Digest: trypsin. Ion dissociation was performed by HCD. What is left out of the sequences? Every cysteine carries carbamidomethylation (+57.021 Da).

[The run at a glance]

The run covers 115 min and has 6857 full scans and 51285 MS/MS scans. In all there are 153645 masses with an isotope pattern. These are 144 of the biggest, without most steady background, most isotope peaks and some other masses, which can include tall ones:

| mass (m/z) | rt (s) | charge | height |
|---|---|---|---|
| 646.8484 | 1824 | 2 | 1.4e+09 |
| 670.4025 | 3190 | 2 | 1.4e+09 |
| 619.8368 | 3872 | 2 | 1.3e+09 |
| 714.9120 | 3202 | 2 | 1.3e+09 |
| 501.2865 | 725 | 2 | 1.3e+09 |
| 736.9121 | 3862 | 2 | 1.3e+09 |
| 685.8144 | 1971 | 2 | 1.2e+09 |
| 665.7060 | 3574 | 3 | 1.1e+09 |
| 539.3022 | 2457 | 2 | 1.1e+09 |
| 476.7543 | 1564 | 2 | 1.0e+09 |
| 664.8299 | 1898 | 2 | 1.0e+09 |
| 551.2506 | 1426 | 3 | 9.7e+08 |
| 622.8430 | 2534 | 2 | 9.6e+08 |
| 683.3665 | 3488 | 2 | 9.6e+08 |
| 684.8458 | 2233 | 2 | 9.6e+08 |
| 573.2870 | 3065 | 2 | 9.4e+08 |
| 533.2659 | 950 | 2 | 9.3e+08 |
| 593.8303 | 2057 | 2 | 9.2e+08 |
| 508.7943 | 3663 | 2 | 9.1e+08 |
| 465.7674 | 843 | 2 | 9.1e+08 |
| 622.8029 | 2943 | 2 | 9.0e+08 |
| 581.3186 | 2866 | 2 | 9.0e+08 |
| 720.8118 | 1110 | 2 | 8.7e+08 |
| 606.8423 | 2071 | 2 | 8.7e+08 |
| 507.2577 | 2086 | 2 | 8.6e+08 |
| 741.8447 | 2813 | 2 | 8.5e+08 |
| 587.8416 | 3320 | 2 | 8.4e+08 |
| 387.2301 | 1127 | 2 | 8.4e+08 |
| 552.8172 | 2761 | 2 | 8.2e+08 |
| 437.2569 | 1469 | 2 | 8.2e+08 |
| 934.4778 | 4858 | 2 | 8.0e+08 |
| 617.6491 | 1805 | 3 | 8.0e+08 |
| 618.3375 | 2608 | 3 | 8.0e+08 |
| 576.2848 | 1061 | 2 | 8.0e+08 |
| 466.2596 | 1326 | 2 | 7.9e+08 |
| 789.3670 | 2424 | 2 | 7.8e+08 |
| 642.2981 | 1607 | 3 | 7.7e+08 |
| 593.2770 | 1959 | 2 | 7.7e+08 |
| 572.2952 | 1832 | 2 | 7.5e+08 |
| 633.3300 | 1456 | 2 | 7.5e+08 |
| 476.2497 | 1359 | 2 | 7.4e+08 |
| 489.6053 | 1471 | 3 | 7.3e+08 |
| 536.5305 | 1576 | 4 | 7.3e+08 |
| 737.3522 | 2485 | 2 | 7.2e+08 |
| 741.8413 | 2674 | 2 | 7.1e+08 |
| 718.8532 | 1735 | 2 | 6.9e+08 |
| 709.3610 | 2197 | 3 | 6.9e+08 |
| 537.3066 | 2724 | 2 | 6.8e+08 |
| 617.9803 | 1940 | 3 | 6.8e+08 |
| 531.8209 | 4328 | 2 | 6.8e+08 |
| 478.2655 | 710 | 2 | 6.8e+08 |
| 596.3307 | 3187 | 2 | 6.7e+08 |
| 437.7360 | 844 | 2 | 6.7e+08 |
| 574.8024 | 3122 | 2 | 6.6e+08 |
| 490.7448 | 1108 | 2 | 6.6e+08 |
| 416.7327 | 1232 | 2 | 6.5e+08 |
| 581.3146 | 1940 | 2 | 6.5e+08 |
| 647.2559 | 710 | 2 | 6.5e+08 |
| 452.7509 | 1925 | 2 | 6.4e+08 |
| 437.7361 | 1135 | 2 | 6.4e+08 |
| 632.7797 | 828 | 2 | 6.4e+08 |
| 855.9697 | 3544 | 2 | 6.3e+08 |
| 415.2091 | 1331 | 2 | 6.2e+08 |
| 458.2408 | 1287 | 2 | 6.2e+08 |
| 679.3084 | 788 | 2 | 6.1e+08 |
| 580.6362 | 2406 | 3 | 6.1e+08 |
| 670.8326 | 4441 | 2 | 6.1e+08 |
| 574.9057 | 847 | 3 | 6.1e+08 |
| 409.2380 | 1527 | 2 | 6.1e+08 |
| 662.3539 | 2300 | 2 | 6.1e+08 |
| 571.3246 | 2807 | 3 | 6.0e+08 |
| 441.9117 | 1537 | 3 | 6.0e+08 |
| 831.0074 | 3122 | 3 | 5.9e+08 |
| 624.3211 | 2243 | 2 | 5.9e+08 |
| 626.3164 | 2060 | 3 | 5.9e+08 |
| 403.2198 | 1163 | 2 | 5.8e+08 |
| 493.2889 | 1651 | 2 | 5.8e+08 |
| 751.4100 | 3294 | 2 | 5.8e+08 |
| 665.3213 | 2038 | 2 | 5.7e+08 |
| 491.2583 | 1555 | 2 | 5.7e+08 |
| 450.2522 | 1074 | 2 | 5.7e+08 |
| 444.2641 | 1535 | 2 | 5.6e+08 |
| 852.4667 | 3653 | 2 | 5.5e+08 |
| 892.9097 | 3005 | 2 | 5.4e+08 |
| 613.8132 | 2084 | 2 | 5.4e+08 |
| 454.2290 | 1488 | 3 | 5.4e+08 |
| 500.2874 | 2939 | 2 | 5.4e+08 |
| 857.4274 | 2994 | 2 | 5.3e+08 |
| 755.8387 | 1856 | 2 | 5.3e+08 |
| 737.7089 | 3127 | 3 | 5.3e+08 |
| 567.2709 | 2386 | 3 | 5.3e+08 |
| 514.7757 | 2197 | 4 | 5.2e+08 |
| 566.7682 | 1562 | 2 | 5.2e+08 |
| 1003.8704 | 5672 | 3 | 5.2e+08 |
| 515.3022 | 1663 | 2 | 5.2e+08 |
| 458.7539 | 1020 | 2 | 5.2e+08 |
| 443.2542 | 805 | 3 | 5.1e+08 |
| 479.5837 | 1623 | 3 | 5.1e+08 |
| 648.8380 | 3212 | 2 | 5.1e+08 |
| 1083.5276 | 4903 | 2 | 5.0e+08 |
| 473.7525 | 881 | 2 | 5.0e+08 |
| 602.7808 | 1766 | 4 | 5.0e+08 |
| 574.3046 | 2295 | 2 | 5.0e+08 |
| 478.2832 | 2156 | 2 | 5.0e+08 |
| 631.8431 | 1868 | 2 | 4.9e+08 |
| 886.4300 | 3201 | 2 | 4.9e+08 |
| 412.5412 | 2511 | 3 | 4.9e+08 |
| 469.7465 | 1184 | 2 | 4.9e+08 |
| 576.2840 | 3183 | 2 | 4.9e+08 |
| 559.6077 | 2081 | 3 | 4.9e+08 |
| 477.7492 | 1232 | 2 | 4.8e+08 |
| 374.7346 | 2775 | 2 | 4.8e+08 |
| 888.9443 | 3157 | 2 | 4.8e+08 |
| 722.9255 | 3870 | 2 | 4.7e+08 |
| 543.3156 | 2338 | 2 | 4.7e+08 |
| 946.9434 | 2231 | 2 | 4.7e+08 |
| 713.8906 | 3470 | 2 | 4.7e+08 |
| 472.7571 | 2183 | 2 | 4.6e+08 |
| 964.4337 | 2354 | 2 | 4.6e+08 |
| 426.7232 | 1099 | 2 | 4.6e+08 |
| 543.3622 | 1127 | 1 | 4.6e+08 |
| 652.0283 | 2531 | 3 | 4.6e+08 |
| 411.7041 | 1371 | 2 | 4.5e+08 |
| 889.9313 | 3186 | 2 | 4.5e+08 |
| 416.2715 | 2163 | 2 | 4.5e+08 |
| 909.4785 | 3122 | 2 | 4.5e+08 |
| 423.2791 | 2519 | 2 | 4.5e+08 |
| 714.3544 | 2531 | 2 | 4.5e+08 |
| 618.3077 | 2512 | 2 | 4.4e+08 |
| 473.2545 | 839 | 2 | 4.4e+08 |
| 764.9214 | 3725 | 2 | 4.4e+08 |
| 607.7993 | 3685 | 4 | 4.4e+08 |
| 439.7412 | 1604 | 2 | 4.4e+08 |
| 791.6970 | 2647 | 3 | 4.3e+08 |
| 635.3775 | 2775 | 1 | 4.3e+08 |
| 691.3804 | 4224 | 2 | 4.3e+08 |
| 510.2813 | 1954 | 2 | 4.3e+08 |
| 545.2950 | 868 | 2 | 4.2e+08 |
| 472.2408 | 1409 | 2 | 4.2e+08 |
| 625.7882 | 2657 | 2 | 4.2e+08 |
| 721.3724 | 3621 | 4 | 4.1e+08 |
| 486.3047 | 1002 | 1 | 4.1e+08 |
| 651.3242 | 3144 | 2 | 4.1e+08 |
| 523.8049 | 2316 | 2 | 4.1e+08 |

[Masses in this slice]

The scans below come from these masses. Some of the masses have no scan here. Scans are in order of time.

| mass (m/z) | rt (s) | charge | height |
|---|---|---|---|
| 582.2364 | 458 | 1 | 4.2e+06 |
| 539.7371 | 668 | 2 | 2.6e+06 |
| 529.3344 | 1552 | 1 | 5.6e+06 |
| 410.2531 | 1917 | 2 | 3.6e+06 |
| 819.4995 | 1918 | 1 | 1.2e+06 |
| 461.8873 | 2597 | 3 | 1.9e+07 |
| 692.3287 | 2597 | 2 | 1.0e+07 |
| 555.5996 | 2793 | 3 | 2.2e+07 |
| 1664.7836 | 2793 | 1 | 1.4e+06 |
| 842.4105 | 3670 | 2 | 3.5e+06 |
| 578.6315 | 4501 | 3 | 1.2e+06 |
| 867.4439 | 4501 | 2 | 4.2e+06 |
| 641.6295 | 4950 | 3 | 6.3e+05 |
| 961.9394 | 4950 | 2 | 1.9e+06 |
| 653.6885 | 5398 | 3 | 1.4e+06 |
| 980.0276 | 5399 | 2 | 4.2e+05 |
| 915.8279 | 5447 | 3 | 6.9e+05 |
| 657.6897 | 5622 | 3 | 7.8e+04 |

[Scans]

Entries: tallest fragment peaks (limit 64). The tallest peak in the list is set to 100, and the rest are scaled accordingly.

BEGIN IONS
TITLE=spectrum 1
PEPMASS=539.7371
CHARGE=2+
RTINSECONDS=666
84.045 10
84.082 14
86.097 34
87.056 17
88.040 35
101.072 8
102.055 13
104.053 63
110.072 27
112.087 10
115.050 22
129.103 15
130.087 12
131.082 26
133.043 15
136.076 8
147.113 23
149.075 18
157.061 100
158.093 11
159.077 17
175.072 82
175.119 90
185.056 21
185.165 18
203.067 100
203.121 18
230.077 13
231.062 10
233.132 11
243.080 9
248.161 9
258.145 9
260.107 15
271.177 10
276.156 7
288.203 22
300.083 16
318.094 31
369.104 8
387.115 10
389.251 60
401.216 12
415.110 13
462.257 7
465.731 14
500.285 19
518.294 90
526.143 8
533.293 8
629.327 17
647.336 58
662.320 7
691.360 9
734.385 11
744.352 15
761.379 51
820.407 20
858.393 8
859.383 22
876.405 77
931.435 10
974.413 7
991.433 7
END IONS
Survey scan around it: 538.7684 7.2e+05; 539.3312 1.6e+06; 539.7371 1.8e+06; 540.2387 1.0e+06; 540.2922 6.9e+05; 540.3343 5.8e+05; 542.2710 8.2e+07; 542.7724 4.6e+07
Candidates, best first:
1. SDDNEETLR, 0.99
Marked peaks:
175.119 y1
288.203 y2
389.251 y3
518.294 y4
647.336 y5
761.379 y6
876.405 y7
991.433 y8
203.067 b2
318.094 b3
158.093 y1-NH3
271.177 y2-NH3
500.285 y4-H2O
629.327 y5-H2O
744.352 y6-NH3
858.393 y7-H2O
859.383 y7-NH3
974.413 y8-NH3
185.056 b2-H2O
300.083 b3-H2O
415.110 b4-NH3
175.072 a2
230.077 internal-DN
231.062 internal-DD
84.045 E-H2O immonium
86.097 L/I immonium
87.056 N immonium
88.040 D immonium
102.055 E immonium
112.087 R-NH3 immonium

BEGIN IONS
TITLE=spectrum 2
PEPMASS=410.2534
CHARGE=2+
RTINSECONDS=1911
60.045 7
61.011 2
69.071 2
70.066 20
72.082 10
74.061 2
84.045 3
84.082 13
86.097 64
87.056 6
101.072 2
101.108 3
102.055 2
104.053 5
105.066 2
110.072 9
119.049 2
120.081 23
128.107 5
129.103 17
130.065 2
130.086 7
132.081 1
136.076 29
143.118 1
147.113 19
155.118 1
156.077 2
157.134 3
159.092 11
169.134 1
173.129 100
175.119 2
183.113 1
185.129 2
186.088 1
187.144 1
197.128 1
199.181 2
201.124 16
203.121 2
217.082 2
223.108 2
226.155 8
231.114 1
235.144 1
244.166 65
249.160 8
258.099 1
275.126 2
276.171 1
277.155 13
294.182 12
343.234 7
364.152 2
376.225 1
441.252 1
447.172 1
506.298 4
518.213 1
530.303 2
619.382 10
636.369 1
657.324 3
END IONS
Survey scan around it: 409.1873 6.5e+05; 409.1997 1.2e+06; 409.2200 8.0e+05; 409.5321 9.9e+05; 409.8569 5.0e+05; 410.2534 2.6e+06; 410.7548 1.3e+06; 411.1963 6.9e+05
Candidates, best first:
1. SILYVPK, 0.99
Marked peaks:
147.113 y1
244.166 y2
343.234 y3
506.298 y4
619.382 y5
201.124 b2
129.103 y1-H2O
130.086 y1-NH3
226.155 y2-H2O
183.113 b2-H2O
60.045 a1
173.129 a2
169.134 internal-VP-CO
197.128 internal-VP
249.160 internal-LY-CO
277.155 internal-LY
376.225 internal-LYV
70.066 P immonium
72.082 V immonium
84.082 K-NH3 immonium
86.097 L/I immonium
101.108 K immonium
136.076 Y immonium

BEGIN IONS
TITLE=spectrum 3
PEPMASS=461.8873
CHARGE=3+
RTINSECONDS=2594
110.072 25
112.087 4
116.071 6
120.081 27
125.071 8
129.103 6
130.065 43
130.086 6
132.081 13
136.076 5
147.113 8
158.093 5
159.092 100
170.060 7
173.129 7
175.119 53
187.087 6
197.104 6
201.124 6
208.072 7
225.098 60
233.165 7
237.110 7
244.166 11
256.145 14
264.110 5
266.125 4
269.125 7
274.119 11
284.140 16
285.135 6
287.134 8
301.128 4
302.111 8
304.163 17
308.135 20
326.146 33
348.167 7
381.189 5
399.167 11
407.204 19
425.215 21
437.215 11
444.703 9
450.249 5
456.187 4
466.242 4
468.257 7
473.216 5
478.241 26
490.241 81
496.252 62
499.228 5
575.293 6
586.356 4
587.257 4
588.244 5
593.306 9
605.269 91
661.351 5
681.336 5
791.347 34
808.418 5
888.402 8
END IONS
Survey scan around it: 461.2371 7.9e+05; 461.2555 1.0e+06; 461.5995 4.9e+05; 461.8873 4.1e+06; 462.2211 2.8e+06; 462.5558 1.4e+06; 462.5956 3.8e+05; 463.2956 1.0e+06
Candidates, best first:
1. SHTVAPWDWER, 0.99
Marked peaks:
175.119 y1
304.163 y2
490.241 y3
605.269 y4
791.347 y5
888.402 y6
444.703 y6 2+
225.098 b2
326.146 b3
425.215 b4
496.252 b5
593.306 b6
158.093 y1-NH3
287.134 y2-NH3
473.216 y3-NH3
237.110 y3-NH3 2+
587.257 y4-H2O
588.244 y4-NH3
308.135 b3-H2O
407.204 b4-H2O
478.241 b5-H2O
575.293 b6-H2O
381.189 b7-H2O 2+
197.104 a2
468.257 a5
173.129 internal-TV-CO
201.124 internal-TV
256.145 internal-PW-CO
274.119 internal-WD-CO
284.140 internal-PW
302.111 internal-WD
399.167 internal-PWD
110.072 H immonium
112.087 R-NH3 immonium
159.092 W immonium

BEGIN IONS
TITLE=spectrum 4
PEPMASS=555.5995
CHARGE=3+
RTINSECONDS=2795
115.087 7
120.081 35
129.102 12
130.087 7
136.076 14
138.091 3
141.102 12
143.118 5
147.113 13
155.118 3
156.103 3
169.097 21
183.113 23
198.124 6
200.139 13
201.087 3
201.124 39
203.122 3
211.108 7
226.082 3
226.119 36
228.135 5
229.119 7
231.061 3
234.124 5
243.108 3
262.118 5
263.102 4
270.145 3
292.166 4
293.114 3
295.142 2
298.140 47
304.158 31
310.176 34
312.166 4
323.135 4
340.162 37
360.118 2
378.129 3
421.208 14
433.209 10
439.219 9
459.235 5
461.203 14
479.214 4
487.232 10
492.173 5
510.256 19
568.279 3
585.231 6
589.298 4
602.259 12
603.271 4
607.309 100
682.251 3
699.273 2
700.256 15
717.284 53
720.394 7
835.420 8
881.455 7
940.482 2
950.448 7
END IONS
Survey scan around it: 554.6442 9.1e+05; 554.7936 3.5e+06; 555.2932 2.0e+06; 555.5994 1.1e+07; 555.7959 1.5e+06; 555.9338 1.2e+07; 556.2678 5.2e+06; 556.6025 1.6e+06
Candidates, best first:
1. EVPQNFDDIPAEYK, 0.99
Marked peaks:
147.113 y1
310.176 y2
439.219 y3
510.256 y4
607.309 y5
304.158 y5 2+
720.394 y6
835.420 y7
950.448 y8
229.119 b2
129.102 y1-H2O
130.087 y1-NH3
292.166 y2-H2O
421.208 y3-H2O
589.298 y5-H2O
211.108 b2-H2O
201.124 a2
141.102 internal-PA-CO
169.097 internal-PA
198.124 internal-PQ-CO
201.087 internal-AE
226.119 internal-PQ
231.061 internal-DD
234.124 internal-NF-CO
243.108 internal-QN
262.118 internal-NF
263.102 internal-FD
293.114 internal-EY
298.140 internal-PAE
340.162 internal-PQN
378.129 internal-FDD
461.203 internal-PAEY
487.232 internal-PQNF
492.173 internal-NFDD
602.259 internal-PQNFD
717.284 internal-PQNFDD
120.081 F immonium
136.076 Y immonium

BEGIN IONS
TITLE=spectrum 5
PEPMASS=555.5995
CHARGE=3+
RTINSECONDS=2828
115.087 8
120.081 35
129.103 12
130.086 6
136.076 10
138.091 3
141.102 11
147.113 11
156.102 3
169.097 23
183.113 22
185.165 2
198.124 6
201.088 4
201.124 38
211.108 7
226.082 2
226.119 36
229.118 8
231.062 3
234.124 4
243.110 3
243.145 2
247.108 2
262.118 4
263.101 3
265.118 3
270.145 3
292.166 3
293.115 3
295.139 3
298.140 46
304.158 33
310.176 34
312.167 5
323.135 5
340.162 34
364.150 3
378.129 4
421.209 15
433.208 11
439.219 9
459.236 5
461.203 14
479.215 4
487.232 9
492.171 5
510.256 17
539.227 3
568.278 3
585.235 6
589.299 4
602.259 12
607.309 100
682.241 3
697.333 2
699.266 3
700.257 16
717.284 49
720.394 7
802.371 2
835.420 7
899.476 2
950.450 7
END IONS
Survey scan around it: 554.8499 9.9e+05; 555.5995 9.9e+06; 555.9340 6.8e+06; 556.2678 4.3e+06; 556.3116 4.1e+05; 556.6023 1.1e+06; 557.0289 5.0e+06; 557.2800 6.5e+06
Same precursor as scan 4. Recurring here: that scan's y2, y3, y4, y5, y5 2+, y6, y7 and y8.
Candidates, best first:
1. EVPQNFDDIPAEYK, 0.99
Marked peaks:
147.113 y1
310.176 y2
439.219 y3
510.256 y4
607.309 y5
304.158 y5 2+
720.394 y6
835.420 y7
950.450 y8
229.118 b2
568.278 b5
129.103 y1-H2O
130.086 y1-NH3
292.166 y2-H2O
421.209 y3-H2O
589.299 y5-H2O
211.108 b2-H2O
697.333 b6-H2O
201.124 a2
141.102 internal-PA-CO
169.097 internal-PA
198.124 internal-PQ-CO
201.088 internal-AE
226.119 internal-PQ
231.062 internal-DD
234.124 internal-NF-CO
243.110 internal-QN
262.118 internal-NF
263.101 internal-FD
265.118 internal-EY-CO
293.115 internal-EY
298.140 internal-PAE
340.162 internal-PQN
364.150 internal-AEY
378.129 internal-FDD
461.203 internal-PAEY
487.232 internal-PQNF
492.171 internal-NFDD
602.259 internal-PQNFD
717.284 internal-PQNFDD
120.081 F immonium
136.076 Y immonium

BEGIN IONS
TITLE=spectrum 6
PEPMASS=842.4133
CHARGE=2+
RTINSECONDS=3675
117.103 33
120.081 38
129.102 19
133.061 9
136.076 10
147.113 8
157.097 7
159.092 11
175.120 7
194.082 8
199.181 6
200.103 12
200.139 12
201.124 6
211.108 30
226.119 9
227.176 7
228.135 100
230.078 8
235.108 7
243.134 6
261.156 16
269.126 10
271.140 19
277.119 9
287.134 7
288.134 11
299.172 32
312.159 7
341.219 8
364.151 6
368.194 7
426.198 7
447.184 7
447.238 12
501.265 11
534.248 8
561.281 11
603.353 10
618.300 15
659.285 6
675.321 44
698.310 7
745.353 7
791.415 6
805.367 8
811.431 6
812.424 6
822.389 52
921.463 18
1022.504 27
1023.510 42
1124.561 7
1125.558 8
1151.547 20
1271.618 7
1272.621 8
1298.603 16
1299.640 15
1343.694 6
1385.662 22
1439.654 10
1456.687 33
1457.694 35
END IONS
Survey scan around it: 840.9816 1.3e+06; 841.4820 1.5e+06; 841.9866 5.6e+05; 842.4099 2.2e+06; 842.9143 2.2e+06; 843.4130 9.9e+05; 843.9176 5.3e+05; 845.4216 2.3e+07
Candidates, best first:
1. VQASFETVFGGNWNK, 0.99
Marked peaks:
147.113 y1
261.156 y2
447.238 y3
561.281 y4
618.300 y5
675.321 y6
822.389 y7
921.463 y8
1022.504 y9
1151.547 y10
1385.662 y12
1456.687 y13
228.135 b2
299.172 b3
129.102 y1-H2O
805.367 y7-NH3
1439.654 y13-NH3
211.108 b2-NH3
368.194 b4-H2O
745.353 b7-H2O
200.139 a2
200.103 internal-QA
201.124 internal-TV
235.108 internal-SF
269.126 internal-QAS-H2O
277.119 internal-FE
287.134 internal-QAS
364.151 internal-SFE
120.081 F immonium
159.092 W immonium
1457.694 y13 13C

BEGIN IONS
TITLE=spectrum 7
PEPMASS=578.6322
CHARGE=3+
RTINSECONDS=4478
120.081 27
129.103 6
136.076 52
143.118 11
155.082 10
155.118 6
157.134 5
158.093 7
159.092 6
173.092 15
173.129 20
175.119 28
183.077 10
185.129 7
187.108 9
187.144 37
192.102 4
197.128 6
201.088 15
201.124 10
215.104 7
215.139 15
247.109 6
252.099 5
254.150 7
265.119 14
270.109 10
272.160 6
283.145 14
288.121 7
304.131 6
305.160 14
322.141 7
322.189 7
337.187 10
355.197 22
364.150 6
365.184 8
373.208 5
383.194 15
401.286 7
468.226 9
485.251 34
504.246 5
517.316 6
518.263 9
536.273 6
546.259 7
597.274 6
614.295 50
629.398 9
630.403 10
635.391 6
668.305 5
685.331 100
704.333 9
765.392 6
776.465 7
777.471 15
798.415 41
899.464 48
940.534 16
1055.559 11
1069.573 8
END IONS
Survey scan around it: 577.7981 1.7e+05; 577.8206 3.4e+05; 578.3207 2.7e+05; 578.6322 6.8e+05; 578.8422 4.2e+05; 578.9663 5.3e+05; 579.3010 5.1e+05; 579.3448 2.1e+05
Candidates, best first:
1. EASIYTGITLAEYFR, 0.99
Marked peaks:
175.119 y1
322.189 y2
485.251 y3
614.295 y4
685.331 y5
798.415 y6
899.464 y7
1069.573 y9
201.088 b2
288.121 b3
158.093 y1-NH3
305.160 y2-NH3
468.226 y3-NH3
597.274 y4-NH3
668.305 y5-NH3
183.077 b2-H2O
270.109 b3-H2O
383.194 b4-H2O
546.259 b5-H2O
704.333 b7-H2O
173.092 a2
157.134 internal-LA-CO
173.129 internal-SI-CO
185.129 internal-LA
187.144 internal-IT-CO
197.128 internal-IT-H2O
201.124 internal-SI
215.139 internal-IT
247.109 internal-YT-H2O
254.150 internal-ASI-H2O
265.119 internal-YT
272.160 internal-ASI
304.131 internal-YTG-H2O
322.141 internal-YTG
364.150 internal-AEY
373.208 internal-TGIT
120.081 F immonium
136.076 Y immonium

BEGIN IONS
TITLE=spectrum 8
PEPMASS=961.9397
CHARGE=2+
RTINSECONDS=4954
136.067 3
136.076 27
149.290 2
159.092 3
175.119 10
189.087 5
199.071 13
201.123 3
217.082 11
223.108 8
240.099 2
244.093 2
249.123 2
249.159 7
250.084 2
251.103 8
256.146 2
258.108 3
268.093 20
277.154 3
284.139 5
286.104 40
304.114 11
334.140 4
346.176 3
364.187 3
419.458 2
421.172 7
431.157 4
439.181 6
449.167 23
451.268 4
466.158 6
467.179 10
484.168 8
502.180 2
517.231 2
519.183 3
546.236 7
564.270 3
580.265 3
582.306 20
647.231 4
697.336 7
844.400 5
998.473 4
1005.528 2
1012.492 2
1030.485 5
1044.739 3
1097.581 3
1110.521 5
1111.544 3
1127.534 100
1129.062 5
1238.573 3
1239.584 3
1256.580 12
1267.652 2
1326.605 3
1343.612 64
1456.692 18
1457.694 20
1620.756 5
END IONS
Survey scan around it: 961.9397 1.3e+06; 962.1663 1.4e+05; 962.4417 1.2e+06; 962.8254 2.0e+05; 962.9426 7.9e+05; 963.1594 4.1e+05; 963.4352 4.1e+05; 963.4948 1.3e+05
Candidates, best first:
1. DTSYISEPWFDMYLR, 0.99
Marked peaks:
175.119 y1
451.268 y3
582.306 y4
697.336 y5
844.400 y6
1030.485 y7
1127.534 y8
564.270 y8 2+
1256.580 y9
1343.612 y10
1456.692 y11
217.082 b2
304.114 b3
467.179 b4
580.265 b5
1110.521 y8-NH3
1238.573 y9-H2O
199.071 b2-H2O
286.104 b3-H2O
449.167 b4-H2O
189.087 a2
439.181 a4
201.123 internal-IS
223.108 internal-SY-CO
249.159 internal-YI-CO
251.103 internal-SY
256.146 internal-PW-CO
277.154 internal-YI
284.139 internal-PW
346.176 internal-SYI-H2O
364.187 internal-SYI
546.236 internal-PWFD
136.076 Y immonium
159.092 W immonium
1239.584 y9-H2O 13C
1457.694 y11 13C

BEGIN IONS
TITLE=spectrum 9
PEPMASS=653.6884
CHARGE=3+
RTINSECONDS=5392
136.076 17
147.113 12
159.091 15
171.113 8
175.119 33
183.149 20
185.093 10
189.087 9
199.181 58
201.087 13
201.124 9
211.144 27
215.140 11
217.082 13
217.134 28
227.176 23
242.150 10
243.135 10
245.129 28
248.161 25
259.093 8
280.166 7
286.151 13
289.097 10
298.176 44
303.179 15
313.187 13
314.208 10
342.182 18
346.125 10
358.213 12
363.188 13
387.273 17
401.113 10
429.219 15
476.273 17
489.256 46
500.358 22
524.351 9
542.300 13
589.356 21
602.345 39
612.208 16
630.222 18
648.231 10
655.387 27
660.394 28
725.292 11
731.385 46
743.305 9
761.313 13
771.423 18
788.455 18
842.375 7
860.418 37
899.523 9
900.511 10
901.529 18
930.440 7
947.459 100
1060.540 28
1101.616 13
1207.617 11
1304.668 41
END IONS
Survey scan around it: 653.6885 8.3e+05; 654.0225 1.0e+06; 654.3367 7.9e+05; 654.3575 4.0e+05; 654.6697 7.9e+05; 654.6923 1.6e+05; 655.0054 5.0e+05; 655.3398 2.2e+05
Candidates, best first:
1. LISPLMPFISEELWQR, 0.99
Marked peaks:
175.119 y1
303.179 y2
489.256 y3
245.129 y3 2+
602.345 y4
731.385 y5
860.418 y6
947.459 y7
1060.540 y8
1207.617 y9
1304.668 y10
227.176 b2
314.208 b3
524.351 b5
655.387 b6
286.151 y2-NH3
930.440 y7-NH3
199.181 a2
183.149 internal-PL-CO
185.093 internal-SP
189.087 internal-SE-CO
201.124 internal-IS
211.144 internal-PL
215.140 internal-EL-CO
217.082 internal-SE
243.135 internal-EL
280.166 internal-ISP-H2O
298.176 internal-ISP
346.125 internal-SEE
358.213 internal-PFI
429.219 internal-SPLM
159.091 W immonium
Likely co-fragmented peptide: EECQTLVAELQALLDTK [z=3] - y1 147.113, y2 248.161, b2 259.093, y3 363.188, y4 476.273, y5 589.356, b5 648.231, y6 660.394, b6 761.313, y7 788.455, y10 1101.616

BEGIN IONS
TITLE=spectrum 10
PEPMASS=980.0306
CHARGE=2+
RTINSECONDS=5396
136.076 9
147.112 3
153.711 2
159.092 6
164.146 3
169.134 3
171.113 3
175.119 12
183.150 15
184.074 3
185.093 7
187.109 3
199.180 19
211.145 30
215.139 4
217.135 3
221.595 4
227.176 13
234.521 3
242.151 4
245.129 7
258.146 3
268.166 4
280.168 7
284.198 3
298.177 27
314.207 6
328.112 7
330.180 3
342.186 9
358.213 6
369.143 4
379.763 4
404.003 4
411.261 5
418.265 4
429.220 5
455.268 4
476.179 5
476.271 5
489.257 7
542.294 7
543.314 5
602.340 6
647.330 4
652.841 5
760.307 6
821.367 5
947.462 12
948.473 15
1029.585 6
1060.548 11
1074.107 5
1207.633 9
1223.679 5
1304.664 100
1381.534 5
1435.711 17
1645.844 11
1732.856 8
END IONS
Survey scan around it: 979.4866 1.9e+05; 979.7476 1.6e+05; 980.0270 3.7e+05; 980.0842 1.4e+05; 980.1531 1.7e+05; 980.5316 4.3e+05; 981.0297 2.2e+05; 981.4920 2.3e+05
Same neutral mass as scan 9, in a different charge state and at about the same time. The peaks in common include scan 9's b3, y1, y3, y4, y7, y8, y9 and y10.
Candidates, best first:
1. LISPLMPFISEELWQR, 0.99
Marked peaks:
175.119 y1
489.257 y3
602.340 y4
947.462 y7
1060.548 y8
1207.633 y9
1304.664 y10
652.841 y10 2+
1435.711 y11
1645.844 y13
1732.856 y14
227.176 b2
314.207 b3
411.261 b4
199.180 a2
183.150 internal-PL-CO
185.093 internal-SP
211.145 internal-PL
217.135 internal-PF-CO
245.129 internal-PF
280.168 internal-ISP-H2O
298.177 internal-ISP
342.186 internal-PLM
358.213 internal-PFI
429.220 internal-SPLM
159.092 W immonium

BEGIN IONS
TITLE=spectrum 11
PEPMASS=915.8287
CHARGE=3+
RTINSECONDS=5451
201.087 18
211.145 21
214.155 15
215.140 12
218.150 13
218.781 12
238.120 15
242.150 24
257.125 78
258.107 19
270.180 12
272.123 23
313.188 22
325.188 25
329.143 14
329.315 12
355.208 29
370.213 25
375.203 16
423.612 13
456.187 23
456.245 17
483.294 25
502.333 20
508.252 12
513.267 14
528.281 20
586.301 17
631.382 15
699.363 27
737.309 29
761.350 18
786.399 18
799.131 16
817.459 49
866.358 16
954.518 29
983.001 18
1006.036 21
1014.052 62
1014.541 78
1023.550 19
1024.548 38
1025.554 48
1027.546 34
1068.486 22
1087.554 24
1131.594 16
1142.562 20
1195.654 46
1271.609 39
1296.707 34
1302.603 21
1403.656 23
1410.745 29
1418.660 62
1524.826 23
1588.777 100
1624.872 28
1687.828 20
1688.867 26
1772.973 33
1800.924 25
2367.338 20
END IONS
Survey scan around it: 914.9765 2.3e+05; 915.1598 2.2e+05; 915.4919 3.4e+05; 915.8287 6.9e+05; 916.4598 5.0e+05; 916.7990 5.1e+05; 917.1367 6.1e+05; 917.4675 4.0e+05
Candidates, best first:
1. GAQLLSFPSAFTLNTGLAHWETLLR selected as M+2, 0.98
Marked peaks:
502.333 y4
631.382 y5
817.459 y6
954.518 y7
1025.554 y8
1195.654 y10
1296.707 y11
1410.745 y12
1624.872 y14
1014.052 y18 2+
1087.554 y19 2+
257.125 b3
370.213 b4
483.294 b5
1588.777 b16-NH3
242.150 internal-GLA
313.188 internal-AQL

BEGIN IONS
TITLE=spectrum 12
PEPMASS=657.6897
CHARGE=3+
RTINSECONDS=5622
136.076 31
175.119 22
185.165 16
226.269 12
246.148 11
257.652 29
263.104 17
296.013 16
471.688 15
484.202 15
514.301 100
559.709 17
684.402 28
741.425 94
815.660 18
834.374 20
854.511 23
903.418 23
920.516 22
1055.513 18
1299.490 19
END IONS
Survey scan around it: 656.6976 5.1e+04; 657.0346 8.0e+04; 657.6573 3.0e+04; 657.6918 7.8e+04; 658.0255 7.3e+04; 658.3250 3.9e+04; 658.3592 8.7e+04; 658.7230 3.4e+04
Candidates, best first:
1. FDFWHAVTLLGGIPLER, 0.90
Marked peaks:
175.119 y1
514.301 y4
257.652 y4 2+
684.402 y6
741.425 y7
854.511 y8
263.104 b2
903.418 b7

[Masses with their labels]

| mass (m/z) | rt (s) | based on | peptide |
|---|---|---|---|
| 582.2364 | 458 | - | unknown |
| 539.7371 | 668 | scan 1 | SDDNEETLR |
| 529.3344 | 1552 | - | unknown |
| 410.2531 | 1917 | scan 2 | SILYVPK |
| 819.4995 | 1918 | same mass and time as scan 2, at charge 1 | SILYVPK |
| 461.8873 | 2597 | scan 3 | SHTVAPWDWER |
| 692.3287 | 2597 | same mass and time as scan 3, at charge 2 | SHTVAPWDWER |
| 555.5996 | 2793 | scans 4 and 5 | EVPQNFDDIPAEYK |
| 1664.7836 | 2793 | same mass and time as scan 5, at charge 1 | EVPQNFDDIPAEYK |
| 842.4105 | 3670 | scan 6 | VQASFETVFGGNWNK |
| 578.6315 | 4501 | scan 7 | EASIYTGITLAEYFR |
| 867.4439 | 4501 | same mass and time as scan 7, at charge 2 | EASIYTGITLAEYFR |
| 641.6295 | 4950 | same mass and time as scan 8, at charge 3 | DTSYISEPWFDMYLR |
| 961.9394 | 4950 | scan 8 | DTSYISEPWFDMYLR |
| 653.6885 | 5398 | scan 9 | LISPLMPFISEELWQR |
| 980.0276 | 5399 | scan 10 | LISPLMPFISEELWQR |
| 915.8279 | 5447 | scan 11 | GAQLLSFPSAFTLNTGLAHWETLLR selected as M+2 |
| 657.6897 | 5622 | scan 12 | FDFWHAVTLLGGIPLER |